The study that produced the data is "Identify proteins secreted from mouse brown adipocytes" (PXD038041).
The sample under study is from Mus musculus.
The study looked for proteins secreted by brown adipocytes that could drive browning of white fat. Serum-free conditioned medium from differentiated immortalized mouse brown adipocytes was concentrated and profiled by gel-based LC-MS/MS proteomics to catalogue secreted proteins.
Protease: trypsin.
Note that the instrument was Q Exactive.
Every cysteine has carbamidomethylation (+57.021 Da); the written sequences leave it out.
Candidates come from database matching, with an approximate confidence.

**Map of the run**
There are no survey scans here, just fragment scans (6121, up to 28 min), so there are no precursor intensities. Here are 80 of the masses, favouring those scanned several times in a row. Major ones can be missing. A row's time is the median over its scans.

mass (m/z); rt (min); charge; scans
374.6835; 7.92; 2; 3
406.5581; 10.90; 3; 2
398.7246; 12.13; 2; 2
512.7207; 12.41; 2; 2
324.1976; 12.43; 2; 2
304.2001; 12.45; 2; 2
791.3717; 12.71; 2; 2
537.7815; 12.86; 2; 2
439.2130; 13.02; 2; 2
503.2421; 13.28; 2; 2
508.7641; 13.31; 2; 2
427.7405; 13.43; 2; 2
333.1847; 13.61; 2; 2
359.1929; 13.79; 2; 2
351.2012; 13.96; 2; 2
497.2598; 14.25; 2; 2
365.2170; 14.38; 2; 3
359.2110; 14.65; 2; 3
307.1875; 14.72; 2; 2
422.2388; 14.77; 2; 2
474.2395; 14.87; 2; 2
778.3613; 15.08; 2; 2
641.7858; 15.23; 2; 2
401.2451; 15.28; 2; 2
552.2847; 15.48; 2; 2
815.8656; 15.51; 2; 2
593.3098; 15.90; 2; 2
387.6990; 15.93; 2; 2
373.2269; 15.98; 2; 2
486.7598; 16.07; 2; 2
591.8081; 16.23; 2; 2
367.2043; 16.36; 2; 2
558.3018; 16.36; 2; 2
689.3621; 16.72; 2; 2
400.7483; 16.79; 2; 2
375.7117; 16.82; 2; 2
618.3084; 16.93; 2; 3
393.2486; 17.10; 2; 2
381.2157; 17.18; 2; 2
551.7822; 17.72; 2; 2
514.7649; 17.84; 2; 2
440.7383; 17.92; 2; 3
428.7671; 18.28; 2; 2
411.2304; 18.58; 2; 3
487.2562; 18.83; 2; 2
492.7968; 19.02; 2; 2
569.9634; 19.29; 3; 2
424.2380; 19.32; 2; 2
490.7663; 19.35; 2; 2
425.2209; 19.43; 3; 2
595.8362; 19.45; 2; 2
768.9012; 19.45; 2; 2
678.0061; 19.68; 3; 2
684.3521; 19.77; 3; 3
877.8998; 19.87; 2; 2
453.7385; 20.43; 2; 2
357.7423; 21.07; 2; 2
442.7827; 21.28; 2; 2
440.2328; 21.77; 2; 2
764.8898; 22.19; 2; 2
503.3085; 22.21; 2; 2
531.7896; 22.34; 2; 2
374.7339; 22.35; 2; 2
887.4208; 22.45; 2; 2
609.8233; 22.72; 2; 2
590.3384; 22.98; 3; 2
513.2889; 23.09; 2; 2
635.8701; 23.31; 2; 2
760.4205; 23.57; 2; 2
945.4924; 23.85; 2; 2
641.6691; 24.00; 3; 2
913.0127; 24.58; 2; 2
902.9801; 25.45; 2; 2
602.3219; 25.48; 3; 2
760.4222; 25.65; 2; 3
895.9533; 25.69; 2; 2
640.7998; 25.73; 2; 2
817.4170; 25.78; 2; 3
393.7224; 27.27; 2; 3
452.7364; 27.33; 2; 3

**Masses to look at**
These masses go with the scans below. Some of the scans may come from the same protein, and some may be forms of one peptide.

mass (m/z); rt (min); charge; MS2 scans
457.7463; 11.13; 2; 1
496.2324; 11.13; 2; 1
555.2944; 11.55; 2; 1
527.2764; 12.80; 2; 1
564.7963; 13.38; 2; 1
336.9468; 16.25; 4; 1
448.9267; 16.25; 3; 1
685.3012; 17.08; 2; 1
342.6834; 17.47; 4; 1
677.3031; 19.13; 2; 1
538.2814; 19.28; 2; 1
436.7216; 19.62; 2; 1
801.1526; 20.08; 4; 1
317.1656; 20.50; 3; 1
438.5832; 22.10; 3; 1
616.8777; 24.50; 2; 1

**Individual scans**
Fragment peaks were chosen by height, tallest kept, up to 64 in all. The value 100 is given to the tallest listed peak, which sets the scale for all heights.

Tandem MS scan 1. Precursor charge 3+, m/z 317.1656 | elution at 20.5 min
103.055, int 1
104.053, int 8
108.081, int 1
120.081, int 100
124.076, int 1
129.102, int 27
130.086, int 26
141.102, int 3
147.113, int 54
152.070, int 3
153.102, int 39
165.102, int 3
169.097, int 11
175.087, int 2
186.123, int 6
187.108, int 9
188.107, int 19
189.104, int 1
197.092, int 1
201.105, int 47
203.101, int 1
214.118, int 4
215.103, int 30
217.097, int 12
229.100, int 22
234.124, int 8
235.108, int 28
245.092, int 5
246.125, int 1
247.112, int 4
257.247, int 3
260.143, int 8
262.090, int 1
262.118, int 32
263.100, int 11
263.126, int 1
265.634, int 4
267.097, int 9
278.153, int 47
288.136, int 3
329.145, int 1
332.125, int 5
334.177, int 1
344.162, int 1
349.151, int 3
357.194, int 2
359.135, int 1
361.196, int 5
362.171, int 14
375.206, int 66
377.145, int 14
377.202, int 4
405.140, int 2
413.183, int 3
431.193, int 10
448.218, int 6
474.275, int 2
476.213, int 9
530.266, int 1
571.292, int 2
ID: VDFNVPMK (99%)
Matched peaks:
* 147.113 = y1
* 278.153 = y2
* 375.206 = y3
* 188.107 = y3^2
* 474.275 = y4
* 215.103 = b2
* 362.171 = b3
* 476.213 = b4
* 129.102 = y1-H2O
* 130.086 = y1-NH3
* 260.143 = y2-H2O
* 357.194 = y3-H2O
* 571.292 = y5-NH3
* 197.092 = b2-H2O
* 344.162 = b3-H2O
* 187.108 = a2
* 334.177 = a3
* 448.218 = a4
* 186.123 = int. NV-CO
* 201.105 = int. PM-CO
* 214.118 = int. NV
* 229.100 = int. PM
* 234.124 = int. FN-CO
* 235.108 = int. DF-CO
* 262.118 = int. FN
* 263.100 = int. DF
* 377.145 = int. DFN
* 104.053 = imm M
* 120.081 = imm F

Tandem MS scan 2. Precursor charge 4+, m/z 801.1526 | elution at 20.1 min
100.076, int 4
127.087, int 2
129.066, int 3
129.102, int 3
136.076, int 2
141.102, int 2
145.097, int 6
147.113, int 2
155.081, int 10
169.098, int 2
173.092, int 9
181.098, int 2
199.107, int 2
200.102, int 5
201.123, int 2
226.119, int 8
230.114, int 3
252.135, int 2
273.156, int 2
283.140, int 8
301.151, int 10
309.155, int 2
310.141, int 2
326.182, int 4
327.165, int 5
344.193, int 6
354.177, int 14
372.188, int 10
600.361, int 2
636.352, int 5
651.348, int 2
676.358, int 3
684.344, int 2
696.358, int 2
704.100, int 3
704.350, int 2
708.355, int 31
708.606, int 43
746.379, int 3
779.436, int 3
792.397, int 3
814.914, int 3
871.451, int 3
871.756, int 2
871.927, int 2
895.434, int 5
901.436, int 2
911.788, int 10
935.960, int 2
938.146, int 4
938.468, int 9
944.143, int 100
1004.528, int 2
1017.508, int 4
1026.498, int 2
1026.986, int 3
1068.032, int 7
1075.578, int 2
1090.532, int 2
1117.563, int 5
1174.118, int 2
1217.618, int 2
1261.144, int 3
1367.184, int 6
ID: ATAGAPPDSSLVTYELHSRPEQDKFSQAAK (99%)
Matched peaks:
* 147.113 = y1
* 145.097 = y3^2
* 651.348 = y6
* 326.182 = y6^2
* 779.436 = y7
* 746.379 = y13^2
* 814.914 = y14^2
* 871.451 = y15^2
* 935.960 = y16^2
* 1017.508 = y17^2
* 1068.032 = y18^2
* 1117.563 = y19^2
* 1174.118 = y20^2
* 1217.618 = y21^2
* 1261.144 = y22^2
* 1367.184 = y24^2
* 911.788 = y24^3
* 944.143 = y25^3
* 173.092 = b2
* 301.151 = b4
* 372.188 = b5
* 684.344 = b20^3
* 1090.532 = b21^2
* 129.102 = y1-H2O
* 201.123 = y2-NH3
* 1004.528 = y9-H2O
* 155.081 = b2-H2O
* 226.119 = b3-H2O
* 283.140 = b4-H2O
* 354.177 = b5-H2O
* 273.156 = a4
* 344.193 = a5
* 129.066 = int. AG
* 141.102 = int. AP-CO
* 169.098 = int. AP
* 200.102 = int. QA
* 230.114 = int. TAG
* 310.141 = int. PPD
* 136.076 = imm Y

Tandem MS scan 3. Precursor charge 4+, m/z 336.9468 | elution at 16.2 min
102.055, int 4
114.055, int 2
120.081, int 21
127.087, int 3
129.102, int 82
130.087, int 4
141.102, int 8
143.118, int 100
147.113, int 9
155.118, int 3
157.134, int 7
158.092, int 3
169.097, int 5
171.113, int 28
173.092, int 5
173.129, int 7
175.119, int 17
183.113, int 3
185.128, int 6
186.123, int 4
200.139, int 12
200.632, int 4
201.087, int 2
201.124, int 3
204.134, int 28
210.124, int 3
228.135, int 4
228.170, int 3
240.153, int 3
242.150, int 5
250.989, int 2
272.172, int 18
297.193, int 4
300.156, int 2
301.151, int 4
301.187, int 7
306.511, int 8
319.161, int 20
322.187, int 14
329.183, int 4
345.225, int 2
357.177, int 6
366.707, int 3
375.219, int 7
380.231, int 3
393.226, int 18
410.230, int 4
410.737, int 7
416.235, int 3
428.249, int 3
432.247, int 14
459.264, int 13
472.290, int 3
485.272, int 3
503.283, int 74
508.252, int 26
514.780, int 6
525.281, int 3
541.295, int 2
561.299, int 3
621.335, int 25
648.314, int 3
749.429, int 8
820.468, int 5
ID: VKAEPAKIDAFR (99%)
Matched peaks:
* 175.119 = y1
* 322.187 = y2
* 393.226 = y3
* 508.252 = y4
* 621.335 = y5
* 749.429 = y6
* 375.219 = y6^2
* 820.468 = y7
* 410.737 = y7^2
* 459.264 = y8^2
* 306.511 = y8^3
* 228.170 = b2
* 428.249 = b4
* 242.150 = b7^3
* 158.092 = y1-NH3
* 366.707 = y6-NH3^2
* 514.780 = y9-H2O^2
* 141.102 = b3-H2O^2
* 297.193 = int. PAK
* 300.156 = int. IDA
* 329.183 = int. KAE
* 102.055 = imm E
* 120.081 = imm F

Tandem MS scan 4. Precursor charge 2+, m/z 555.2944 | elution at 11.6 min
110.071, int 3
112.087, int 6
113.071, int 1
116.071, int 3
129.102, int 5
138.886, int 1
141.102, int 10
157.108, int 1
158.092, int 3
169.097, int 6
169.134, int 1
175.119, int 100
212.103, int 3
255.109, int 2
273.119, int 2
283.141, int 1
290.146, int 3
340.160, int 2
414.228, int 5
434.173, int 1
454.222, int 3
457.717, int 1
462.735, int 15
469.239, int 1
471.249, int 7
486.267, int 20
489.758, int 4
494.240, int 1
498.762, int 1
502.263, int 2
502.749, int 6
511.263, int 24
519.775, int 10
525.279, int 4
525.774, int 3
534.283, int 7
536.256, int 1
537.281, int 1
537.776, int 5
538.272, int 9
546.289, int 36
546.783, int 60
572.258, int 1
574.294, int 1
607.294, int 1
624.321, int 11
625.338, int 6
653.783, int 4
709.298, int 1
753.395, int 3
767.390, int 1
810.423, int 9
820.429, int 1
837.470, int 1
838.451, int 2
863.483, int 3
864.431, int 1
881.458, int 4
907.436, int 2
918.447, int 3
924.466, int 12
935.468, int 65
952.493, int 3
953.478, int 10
ID: APNGQRPVDR (99%)
Matched peaks:
* 175.119 = y1
* 290.146 = y2
* 486.267 = y4
* 414.228 = y7^2
* 471.249 = y8^2
* 519.775 = y9^2
* 169.097 = b2
* 283.141 = b3
* 340.160 = b4
* 624.321 = b6
* 935.468 = b9
* 157.108 = y1-H2O
* 158.092 = y1-NH3
* 273.119 = y2-NH3
* 469.239 = y4-NH3
* 625.338 = y5-NH3
* 753.395 = y6-NH3
* 810.423 = y7-NH3
* 924.466 = y8-NH3
* 462.735 = y8-NH3^2
* 511.263 = y9-NH3^2
* 607.294 = b6-NH3
* 918.447 = b9-NH3
* 141.102 = a2
* 546.289 = precursor-H2O^2
* 546.783 = precursor-NH3^2
* 212.103 = int. PN
* 112.087 = imm R-NH3

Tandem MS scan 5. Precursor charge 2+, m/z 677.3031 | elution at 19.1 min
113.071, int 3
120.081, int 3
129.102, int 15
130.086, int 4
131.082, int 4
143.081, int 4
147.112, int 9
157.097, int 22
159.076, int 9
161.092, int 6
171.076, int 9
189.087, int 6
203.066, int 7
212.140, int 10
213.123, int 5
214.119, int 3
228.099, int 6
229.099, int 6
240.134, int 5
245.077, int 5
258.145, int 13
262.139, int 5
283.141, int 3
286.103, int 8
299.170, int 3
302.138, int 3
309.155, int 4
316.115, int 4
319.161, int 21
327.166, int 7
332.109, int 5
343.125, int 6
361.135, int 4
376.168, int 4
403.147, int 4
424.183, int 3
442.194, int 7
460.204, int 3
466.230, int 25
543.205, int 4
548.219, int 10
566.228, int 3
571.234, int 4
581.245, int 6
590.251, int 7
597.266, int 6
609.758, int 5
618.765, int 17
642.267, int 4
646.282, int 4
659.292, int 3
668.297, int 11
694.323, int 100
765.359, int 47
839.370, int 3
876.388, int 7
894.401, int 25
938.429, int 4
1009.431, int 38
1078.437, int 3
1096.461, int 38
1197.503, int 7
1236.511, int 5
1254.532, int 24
ID: VGTSDEAPMFGDK (99%)
Matched peaks:
* 147.112 = y1
* 262.139 = y2
* 319.161 = y3
* 466.230 = y4
* 597.266 = y5
* 694.323 = y6
* 765.359 = y7
* 894.401 = y8
* 1009.431 = y9
* 1096.461 = y10
* 1197.503 = y11
* 1254.532 = y12
* 157.097 = b2
* 258.145 = b3
* 460.204 = b5
* 130.086 = y1-NH3
* 302.138 = y3-NH3
* 876.388 = y8-H2O
* 590.251 = y11-H2O^2
* 1236.511 = y12-H2O
* 618.765 = y12-H2O^2
* 240.134 = b3-H2O
* 327.166 = b4-H2O
* 442.194 = b5-H2O
* 571.234 = b6-H2O
* 642.267 = b7-H2O
* 129.102 = a2
* 668.297 = precursor-H2O^2
* 131.082 = int. GT-CO
* 159.076 = int. GT
* 161.092 = int. TS-CO
* 171.076 = int. TS-H2O
* 189.087 = int. TS
* 203.066 = int. SD
* 229.099 = int. PM
* 245.077 = int. DE
* 316.115 = int. DEA
* 332.109 = int. SDE
* 361.135 = int. GTSD
* 376.168 = int. PMF
* 403.147 = int. SDEA
* 548.219 = int. PMFGD
* 120.081 = imm F

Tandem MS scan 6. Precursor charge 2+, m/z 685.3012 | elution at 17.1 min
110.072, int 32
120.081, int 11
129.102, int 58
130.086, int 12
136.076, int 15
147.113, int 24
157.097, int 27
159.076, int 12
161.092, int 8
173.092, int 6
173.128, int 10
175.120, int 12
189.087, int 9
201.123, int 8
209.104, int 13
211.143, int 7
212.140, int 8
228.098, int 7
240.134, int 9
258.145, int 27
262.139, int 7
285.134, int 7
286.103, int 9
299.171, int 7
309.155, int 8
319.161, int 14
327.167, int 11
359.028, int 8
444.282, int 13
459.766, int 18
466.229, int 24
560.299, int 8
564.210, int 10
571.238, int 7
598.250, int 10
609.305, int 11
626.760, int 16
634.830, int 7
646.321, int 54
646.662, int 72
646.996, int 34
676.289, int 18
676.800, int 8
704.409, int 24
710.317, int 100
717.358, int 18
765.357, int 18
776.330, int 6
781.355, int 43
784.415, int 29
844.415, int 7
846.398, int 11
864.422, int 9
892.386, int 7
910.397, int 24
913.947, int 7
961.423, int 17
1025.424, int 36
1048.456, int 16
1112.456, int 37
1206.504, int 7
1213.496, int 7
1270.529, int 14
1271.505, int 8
Against scan 5, the neutral mass is about 16.00 Da heavier. The peaks in common include that scan's b2, b3, y1, y2, y3 and y4. Moved by the same mass: scan 5's y6 to 710.317, y7 to 781.355, y8 to 910.397, y9 to 1025.424, y10 to 1112.456.
ID: VGTSDEAPM(+15.99)FGDK (99%)
Matched peaks:
* 147.113 = y1
* 262.139 = y2
* 319.161 = y3
* 466.229 = y4
* 710.317 = y6
* 781.355 = y7
* 910.397 = y8
* 1025.424 = y9
* 1112.456 = y10
* 1213.496 = y11
* 1270.529 = y12
* 157.097 = b2
* 258.145 = b3
* 130.086 = y1-NH3
* 646.321 = y6-CH4SO
* 717.358 = y7-CH4SO
* 846.398 = y8-CH4SO
* 892.386 = y8-H2O
* 961.423 = y9-CH4SO
* 1048.456 = y10-CH4SO
* 598.250 = y11-H2O^2
* 626.760 = y12-H2O^2
* 240.134 = b3-H2O
* 327.167 = b4-H2O
* 571.238 = b6-H2O
* 129.102 = a2
* 676.289 = precursor-H2O^2
* 159.076 = int. GT
* 161.092 = int. TS-CO
* 189.087 = int. TS
* 564.210 = int. PM(+15.99)FGD
* 120.081 = imm F

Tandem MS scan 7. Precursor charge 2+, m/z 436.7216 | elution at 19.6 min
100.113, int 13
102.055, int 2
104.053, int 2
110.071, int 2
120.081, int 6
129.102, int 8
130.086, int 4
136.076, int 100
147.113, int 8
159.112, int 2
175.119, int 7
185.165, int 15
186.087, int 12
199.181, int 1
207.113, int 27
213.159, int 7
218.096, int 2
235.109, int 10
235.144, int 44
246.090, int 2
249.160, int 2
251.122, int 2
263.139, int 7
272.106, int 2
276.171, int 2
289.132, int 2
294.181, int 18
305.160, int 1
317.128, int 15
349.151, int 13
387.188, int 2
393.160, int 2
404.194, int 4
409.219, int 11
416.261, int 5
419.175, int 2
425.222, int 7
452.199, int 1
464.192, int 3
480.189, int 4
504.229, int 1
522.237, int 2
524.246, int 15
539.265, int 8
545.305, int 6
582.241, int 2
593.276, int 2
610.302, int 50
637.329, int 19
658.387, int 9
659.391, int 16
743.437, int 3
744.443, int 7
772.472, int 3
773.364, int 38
ID: VYANMFK (99%)
Matched peaks:
* 147.113 = y1
* 294.181 = y2
* 425.222 = y3
* 539.265 = y4
* 610.302 = y5
* 773.364 = y6
* 387.188 = y6^2
* 263.139 = b2
* 129.102 = y1-H2O
* 130.086 = y1-NH3
* 276.171 = y2-H2O
* 522.237 = y4-NH3
* 593.276 = y5-NH3
* 235.144 = a2
* 186.087 = int. AN
* 207.113 = int. YA-CO
* 218.096 = int. NM-CO
* 235.109 = int. YA
* 246.090 = int. NM
* 317.128 = int. ANM
* 349.151 = int. YAN
* 393.160 = int. NMF
* 480.189 = int. YANM
* 104.053 = imm M
* 120.081 = imm F
* 136.076 = imm Y

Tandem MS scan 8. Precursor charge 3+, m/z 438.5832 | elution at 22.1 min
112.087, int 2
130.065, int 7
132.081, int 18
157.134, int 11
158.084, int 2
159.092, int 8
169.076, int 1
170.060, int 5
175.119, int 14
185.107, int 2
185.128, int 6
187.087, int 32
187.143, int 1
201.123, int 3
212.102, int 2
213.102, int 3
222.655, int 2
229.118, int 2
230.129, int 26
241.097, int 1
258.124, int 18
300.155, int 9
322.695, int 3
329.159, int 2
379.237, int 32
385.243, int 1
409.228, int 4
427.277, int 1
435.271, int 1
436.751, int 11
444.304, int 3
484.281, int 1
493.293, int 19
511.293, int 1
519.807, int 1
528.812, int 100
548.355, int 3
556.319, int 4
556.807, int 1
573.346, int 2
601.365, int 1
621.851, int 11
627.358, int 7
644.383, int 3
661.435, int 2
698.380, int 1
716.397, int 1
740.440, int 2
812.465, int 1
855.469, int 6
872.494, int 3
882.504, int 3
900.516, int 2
ID: AWALDIAELRR (99%)
Matched peaks:
* 175.119 = y1
* 444.304 = y3
* 222.655 = y3^2
* 573.346 = y4
* 644.383 = y5
* 322.695 = y5^2
* 379.237 = y6^2
* 872.494 = y7
* 436.751 = y7^2
* 493.293 = y8^2
* 528.812 = y9^2
* 621.851 = y10^2
* 258.124 = b2
* 329.159 = b3
* 427.277 = y3-NH3
* 556.319 = y4-NH3
* 627.358 = y5-NH3
* 740.440 = y6-NH3
* 855.469 = y7-NH3
* 519.807 = y9-H2O^2
* 230.129 = a2
* 157.134 = int. AL-CO
* 185.128 = int. AL
* 201.123 = int. LD-CO
* 229.118 = int. LD
* 300.155 = int. ALD
* 112.087 = imm R-NH3
* 159.092 = imm W

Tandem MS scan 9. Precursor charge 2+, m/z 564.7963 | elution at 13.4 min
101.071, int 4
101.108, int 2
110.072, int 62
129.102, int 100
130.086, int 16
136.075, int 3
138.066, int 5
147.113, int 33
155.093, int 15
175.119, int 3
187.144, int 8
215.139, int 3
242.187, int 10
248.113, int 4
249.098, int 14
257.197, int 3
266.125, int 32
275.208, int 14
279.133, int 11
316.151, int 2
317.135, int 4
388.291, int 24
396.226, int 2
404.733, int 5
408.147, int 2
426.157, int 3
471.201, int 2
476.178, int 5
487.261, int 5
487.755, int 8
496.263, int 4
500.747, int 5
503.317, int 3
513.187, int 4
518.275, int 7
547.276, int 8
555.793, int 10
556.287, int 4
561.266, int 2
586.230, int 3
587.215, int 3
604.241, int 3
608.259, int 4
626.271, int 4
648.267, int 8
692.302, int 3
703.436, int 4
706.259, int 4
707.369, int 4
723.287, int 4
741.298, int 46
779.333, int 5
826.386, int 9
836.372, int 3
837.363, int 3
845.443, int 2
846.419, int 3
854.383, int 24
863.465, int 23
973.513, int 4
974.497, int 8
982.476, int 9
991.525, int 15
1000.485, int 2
ID: HQCSIDLKK (99%)
Matched peaks:
* 147.113 = y1
* 275.208 = y2
* 388.291 = y3
* 503.317 = y4
* 703.436 = y6
* 863.465 = y7
* 991.525 = y8
* 496.263 = y8^2
* 266.125 = b2
* 426.157 = b3
* 513.187 = b4
* 626.271 = b5
* 741.298 = b6
* 854.383 = b7
* 982.476 = b8
* 129.102 = y1-H2O
* 130.086 = y1-NH3
* 257.197 = y2-H2O
* 973.513 = y8-H2O
* 974.497 = y8-NH3
* 487.261 = y8-H2O^2
* 487.755 = y8-NH3^2
* 248.113 = b2-H2O
* 249.098 = b2-NH3
* 408.147 = b3-H2O
* 608.259 = b5-H2O
* 723.287 = b6-H2O
* 836.372 = b7-H2O
* 837.363 = b7-NH3
* 826.386 = a7
* 555.793 = precursor-H2O^2
* 556.287 = precursor-NH3^2
* 242.187 = int. LK
* 316.151 = int. SID
* 476.178 = int. CSID
* 101.071 = imm Q
* 101.108 = imm K
* 110.072 = imm H

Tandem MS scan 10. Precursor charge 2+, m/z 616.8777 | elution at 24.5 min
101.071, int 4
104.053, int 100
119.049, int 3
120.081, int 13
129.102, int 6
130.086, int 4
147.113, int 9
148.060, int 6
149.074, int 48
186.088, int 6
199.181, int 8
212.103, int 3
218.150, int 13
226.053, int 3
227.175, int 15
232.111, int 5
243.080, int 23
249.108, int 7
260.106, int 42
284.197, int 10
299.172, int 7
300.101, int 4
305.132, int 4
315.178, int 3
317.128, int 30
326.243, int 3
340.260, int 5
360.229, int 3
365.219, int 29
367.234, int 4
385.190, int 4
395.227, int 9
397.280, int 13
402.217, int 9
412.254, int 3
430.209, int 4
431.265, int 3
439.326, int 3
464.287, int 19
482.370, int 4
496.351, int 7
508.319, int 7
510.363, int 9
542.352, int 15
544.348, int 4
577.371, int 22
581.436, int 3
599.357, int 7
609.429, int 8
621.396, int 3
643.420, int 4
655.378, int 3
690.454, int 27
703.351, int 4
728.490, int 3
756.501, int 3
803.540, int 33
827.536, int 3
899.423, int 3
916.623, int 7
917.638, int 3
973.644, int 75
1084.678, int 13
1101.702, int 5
ID: MQGLLLLVFAK (99%)
Matched peaks:
* 147.113 = y1
* 218.150 = y2
* 365.219 = y3
* 464.287 = y4
* 577.371 = y5
* 690.454 = y6
* 803.540 = y7
* 916.623 = y8
* 973.644 = y9
* 1101.702 = y10
* 260.106 = b2
* 317.128 = b3
* 430.209 = b4
* 129.102 = y1-H2O
* 130.086 = y1-NH3
* 1084.678 = y10-NH3
* 243.080 = b2-NH3
* 300.101 = b3-NH3
* 232.111 = a2
* 402.217 = a4
* 186.088 = int. QG
* 199.181 = int. LL-CO
* 227.175 = int. LL
* 284.197 = int. GLL
* 299.172 = int. QGL
* 326.243 = int. LLV
* 340.260 = int. LLL
* 360.229 = int. LVF
* 397.280 = int. GLLL
* 412.254 = int. QGLL
* 431.265 = int. LVFA
* 439.326 = int. LLLV
* 101.071 = imm Q
* 104.053 = imm M
* 120.081 = imm F

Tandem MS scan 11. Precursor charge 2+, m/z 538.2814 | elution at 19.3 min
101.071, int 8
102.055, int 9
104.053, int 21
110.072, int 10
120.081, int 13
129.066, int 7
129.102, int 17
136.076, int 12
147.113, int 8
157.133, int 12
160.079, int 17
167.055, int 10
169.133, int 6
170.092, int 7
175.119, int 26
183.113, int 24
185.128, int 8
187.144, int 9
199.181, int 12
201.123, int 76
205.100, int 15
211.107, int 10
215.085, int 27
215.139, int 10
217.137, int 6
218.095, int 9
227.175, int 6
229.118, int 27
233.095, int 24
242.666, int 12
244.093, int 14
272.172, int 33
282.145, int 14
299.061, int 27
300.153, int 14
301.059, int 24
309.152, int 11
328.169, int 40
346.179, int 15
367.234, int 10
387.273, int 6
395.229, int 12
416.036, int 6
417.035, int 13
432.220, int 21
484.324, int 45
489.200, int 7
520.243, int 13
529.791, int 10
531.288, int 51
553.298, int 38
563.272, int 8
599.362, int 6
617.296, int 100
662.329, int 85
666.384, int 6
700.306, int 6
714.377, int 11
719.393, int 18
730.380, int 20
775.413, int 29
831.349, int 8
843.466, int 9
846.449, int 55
ID: MTILPPM(+15.99)EK (99%)
Matched peaks:
* 147.113 = y1
* 520.243 = y4
* 617.296 = y5
* 309.152 = y5^2
* 730.380 = y6
* 843.466 = y7
* 233.095 = b2
* 346.179 = b3
* 129.102 = y1-H2O
* 553.298 = y5-CH4SO
* 666.384 = y6-CH4SO
* 215.085 = b2-H2O
* 328.169 = b3-H2O
* 205.100 = a2
* 102.055 = imm E
* 104.053 = imm M

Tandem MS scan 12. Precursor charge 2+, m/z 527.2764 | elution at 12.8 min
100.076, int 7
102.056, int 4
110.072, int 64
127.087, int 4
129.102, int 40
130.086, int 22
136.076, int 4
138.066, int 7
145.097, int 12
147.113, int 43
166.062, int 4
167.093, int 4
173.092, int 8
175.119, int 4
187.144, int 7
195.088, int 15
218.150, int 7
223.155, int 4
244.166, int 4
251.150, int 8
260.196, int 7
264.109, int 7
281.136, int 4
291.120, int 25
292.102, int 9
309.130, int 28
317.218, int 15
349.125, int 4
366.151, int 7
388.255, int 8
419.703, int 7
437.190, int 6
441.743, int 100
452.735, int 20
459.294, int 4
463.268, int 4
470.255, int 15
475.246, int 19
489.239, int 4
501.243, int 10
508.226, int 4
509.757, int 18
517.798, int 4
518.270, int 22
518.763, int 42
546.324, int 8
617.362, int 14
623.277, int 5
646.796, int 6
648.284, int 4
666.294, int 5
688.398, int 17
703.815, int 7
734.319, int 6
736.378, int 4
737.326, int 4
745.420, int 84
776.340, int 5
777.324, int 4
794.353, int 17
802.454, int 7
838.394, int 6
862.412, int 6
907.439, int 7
ID: NGHGAASAAGLK (99%)
Matched peaks:
* 147.113 = y1
* 260.196 = y2
* 317.218 = y3
* 388.255 = y4
* 459.294 = y5
* 546.324 = y6
* 617.362 = y7
* 688.398 = y8
* 745.420 = y9
* 441.743 = y10^2
* 470.255 = y11^2
* 309.130 = b3
* 366.151 = b4
* 437.190 = b5
* 508.226 = b6
* 666.294 = b8
* 737.326 = b9
* 794.353 = b10
* 907.439 = b11
* 129.102 = y1-H2O
* 130.086 = y1-NH3
* 291.120 = b3-H2O
* 292.102 = b3-NH3
* 349.125 = b4-NH3
* 648.284 = b8-H2O
* 776.340 = b10-H2O
* 777.324 = b10-NH3
* 281.136 = a3
* 518.270 = precursor-H2O^2
* 518.763 = precursor-NH3^2
* 167.093 = int. GH-CO
* 195.088 = int. GH
* 110.072 = imm H

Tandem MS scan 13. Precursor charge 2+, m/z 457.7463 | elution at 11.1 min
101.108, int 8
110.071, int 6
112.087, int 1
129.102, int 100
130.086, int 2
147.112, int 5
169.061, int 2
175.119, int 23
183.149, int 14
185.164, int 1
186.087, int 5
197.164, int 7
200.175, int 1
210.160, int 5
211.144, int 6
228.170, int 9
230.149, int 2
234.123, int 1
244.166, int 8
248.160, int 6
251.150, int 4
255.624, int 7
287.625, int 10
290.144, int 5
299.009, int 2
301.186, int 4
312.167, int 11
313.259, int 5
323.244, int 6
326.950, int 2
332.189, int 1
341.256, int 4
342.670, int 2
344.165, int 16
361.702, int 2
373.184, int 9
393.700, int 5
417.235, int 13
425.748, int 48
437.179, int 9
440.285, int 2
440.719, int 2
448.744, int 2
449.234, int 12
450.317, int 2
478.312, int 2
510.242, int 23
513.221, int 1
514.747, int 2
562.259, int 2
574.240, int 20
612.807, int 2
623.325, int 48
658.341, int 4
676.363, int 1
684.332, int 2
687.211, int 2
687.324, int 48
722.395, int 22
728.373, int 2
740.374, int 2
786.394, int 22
ID: KVLHM(+15.99)DR (99%)
Matched peaks:
* 175.119 = y1
* 290.144 = y2
* 437.179 = y3
* 574.240 = y4
* 287.625 = y4^2
* 687.324 = y5
* 344.165 = y5^2
* 786.394 = y6
* 393.700 = y6^2
* 228.170 = b2
* 341.256 = b3
* 478.312 = b4
* 740.374 = b6
* 373.184 = y3-CH4SO
* 510.242 = y4-CH4SO
* 255.624 = y4-CH4SO^2
* 623.325 = y5-CH4SO
* 312.167 = y5-CH4SO^2
* 722.395 = y6-CH4SO
* 361.702 = y6-CH4SO^2
* 210.160 = b2-H2O
* 211.144 = b2-NH3
* 323.244 = b3-H2O
* 101.108 = a1
* 200.175 = a2
* 313.259 = a3
* 450.317 = a4
* 425.748 = precursor-CH4SO^2
* 448.744 = precursor-H2O^2
* 449.234 = precursor-NH3^2
* 110.071 = imm H
* 112.087 = imm R-NH3

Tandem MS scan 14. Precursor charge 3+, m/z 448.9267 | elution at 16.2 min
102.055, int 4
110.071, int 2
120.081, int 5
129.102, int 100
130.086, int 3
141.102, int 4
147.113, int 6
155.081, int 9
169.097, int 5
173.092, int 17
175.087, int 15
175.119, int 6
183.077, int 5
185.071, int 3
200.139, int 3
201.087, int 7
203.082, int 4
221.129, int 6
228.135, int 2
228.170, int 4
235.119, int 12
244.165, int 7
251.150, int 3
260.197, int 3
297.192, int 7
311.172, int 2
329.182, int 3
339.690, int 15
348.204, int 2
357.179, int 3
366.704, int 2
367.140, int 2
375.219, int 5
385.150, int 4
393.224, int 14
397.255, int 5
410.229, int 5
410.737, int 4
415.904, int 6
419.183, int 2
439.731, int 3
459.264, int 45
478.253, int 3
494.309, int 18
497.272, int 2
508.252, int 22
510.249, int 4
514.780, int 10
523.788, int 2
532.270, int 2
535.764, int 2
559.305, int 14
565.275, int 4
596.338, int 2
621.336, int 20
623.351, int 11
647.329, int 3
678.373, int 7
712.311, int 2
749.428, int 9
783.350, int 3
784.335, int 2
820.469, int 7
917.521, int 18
The same neutral mass as scan 3, at another charge and at about the same time. Recurring here: scan 3's y3, y4, y5, y6, y6^2, y7, y7^2 and y8^2.
ID: VKAEPAKIDAFR (99%)
Matched peaks:
* 175.119 = y1
* 393.224 = y3
* 508.252 = y4
* 621.336 = y5
* 311.172 = y5^2
* 749.428 = y6
* 375.219 = y6^2
* 820.469 = y7
* 410.737 = y7^2
* 917.521 = y8
* 459.264 = y8^2
* 523.788 = y9^2
* 559.305 = y10^2
* 623.351 = y11^2
* 415.904 = y11^3
* 228.170 = b2
* 596.338 = b6
* 366.704 = y6-NH3^2
* 514.780 = y9-H2O^2
* 141.102 = b3-H2O^2
* 297.192 = int. PAK
* 329.182 = int. KAE
* 102.055 = imm E
* 120.081 = imm F

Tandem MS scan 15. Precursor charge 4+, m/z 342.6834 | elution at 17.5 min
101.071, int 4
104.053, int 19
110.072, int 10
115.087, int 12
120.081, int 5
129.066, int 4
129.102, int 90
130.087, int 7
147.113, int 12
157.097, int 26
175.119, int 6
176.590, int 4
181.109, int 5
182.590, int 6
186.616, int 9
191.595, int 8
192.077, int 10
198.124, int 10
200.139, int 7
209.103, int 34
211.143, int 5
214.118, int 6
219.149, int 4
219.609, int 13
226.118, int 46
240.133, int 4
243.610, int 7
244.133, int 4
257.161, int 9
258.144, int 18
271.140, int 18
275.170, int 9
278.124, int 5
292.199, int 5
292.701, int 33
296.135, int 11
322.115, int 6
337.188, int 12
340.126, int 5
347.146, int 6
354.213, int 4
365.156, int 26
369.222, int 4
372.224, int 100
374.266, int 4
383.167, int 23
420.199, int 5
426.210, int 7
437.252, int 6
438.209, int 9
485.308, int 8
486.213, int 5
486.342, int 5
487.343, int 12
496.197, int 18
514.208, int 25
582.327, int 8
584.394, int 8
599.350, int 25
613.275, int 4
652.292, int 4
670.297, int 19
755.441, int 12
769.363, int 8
ID: AHSSMVGVNLPQK (99%)
Matched peaks:
* 147.113 = y1
* 275.170 = y2
* 372.224 = y3
* 186.616 = y3^2
* 485.308 = y4
* 599.350 = y5
* 755.441 = y7
* 209.103 = b2
* 296.135 = b3
* 383.167 = b4
* 514.208 = b5
* 613.275 = b6
* 670.297 = b7
* 769.363 = b8
* 129.102 = y1-H2O
* 130.087 = y1-NH3
* 257.161 = y2-H2O
* 258.144 = y2-NH3
* 354.213 = y3-H2O
* 582.327 = y5-NH3
* 278.124 = b3-H2O
* 365.156 = b4-H2O
* 496.197 = b5-H2O
* 652.292 = b7-H2O
* 181.109 = a2
* 486.213 = a5
* 157.097 = int. VG
* 198.124 = int. PQ-CO
* 211.143 = int. LP
* 214.118 = int. VN
* 226.118 = int. PQ
* 271.140 = int. GVN
* 101.071 = imm Q
* 104.053 = imm M
* 110.072 = imm H

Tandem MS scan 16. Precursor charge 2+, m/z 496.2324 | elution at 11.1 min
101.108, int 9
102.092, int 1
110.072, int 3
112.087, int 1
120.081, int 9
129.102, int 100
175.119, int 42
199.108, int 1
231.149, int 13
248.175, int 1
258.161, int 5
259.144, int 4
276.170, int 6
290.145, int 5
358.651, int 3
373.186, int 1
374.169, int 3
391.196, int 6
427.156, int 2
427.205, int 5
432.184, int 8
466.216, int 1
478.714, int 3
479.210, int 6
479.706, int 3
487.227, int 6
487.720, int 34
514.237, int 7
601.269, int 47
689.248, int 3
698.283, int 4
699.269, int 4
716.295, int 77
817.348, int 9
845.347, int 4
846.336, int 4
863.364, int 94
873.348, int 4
ID: KFDSSHDR (99%)
Matched peaks:
* 175.119 = y1
* 290.145 = y2
* 427.205 = y3
* 514.237 = y4
* 601.269 = y5
* 716.295 = y6
* 358.651 = y6^2
* 863.364 = y7
* 432.184 = y7^2
* 276.170 = b2
* 391.196 = b3
* 817.348 = b7
* 698.283 = y6-H2O
* 699.269 = y6-NH3
* 845.347 = y7-H2O
* 846.336 = y7-NH3
* 258.161 = b2-H2O
* 259.144 = b2-NH3
* 373.186 = b3-H2O
* 374.169 = b3-NH3
* 101.108 = a1
* 248.175 = a2
* 487.227 = precursor-H2O^2
* 487.720 = precursor-NH3^2
* 427.156 = int. DSSH
* 110.072 = imm H
* 112.087 = imm R-NH3
* 120.081 = imm F

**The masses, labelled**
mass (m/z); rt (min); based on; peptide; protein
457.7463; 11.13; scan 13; KVLHM(+15.99)DR; Gdi1
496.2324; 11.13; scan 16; KFDSSHDR; Fkbp5
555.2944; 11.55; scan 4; APNGQRPVDR; Acp6
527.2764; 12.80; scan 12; NGHGAASAAGLK; Pcyt2
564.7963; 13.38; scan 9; HQCSIDLKK; Ddi2 (or a close relative)
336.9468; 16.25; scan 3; VKAEPAKIDAFR; Pgk1
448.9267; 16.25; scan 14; VKAEPAKIDAFR; Pgk1
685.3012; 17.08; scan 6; VGTSDEAPM(+15.99)FGDK; Fkbp5
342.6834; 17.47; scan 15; AHSSMVGVNLPQK; Pgk1
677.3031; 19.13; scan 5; VGTSDEAPMFGDK; Fkbp5
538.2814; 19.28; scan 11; MTILPPM(+15.99)EK; Gpt
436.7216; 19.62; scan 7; VYANMFK; Fkbp5
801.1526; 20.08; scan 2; ATAGAPPDSSLVTYELHSRPEQDKFSQAAK; Dctn2
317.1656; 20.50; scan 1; VDFNVPMK; Pgk1 (or a close relative)
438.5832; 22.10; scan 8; AWALDIAELRR; Gpt
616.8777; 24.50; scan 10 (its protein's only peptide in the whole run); MQGLLLLVFAK; Inpp5k (rests on one peptide)

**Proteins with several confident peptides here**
- Scans 1, 3, 14 and 15: 3 peptides of Phosphoglycerate kinase 1 (Pgk1, P09411). These scans cover residues 23-30, 140-151 and 172-184 of its 417 residues. 1 of the peptides could also come from a close relative.
- Scans 5, 6, 7 and 16: 3 peptides of Peptidyl-prolyl cis-trans isomerase FKBP5 (Fkbp5, Q64378). These scans cover residues 40-52, 66-73 and 408-414 of its 456 residues.
- Scans 8 and 11: 2 peptides of Alanine aminotransferase 1 (Gpt, Q8QZR5). These scans cover residues 213-223 and 468-476 of its 496 residues.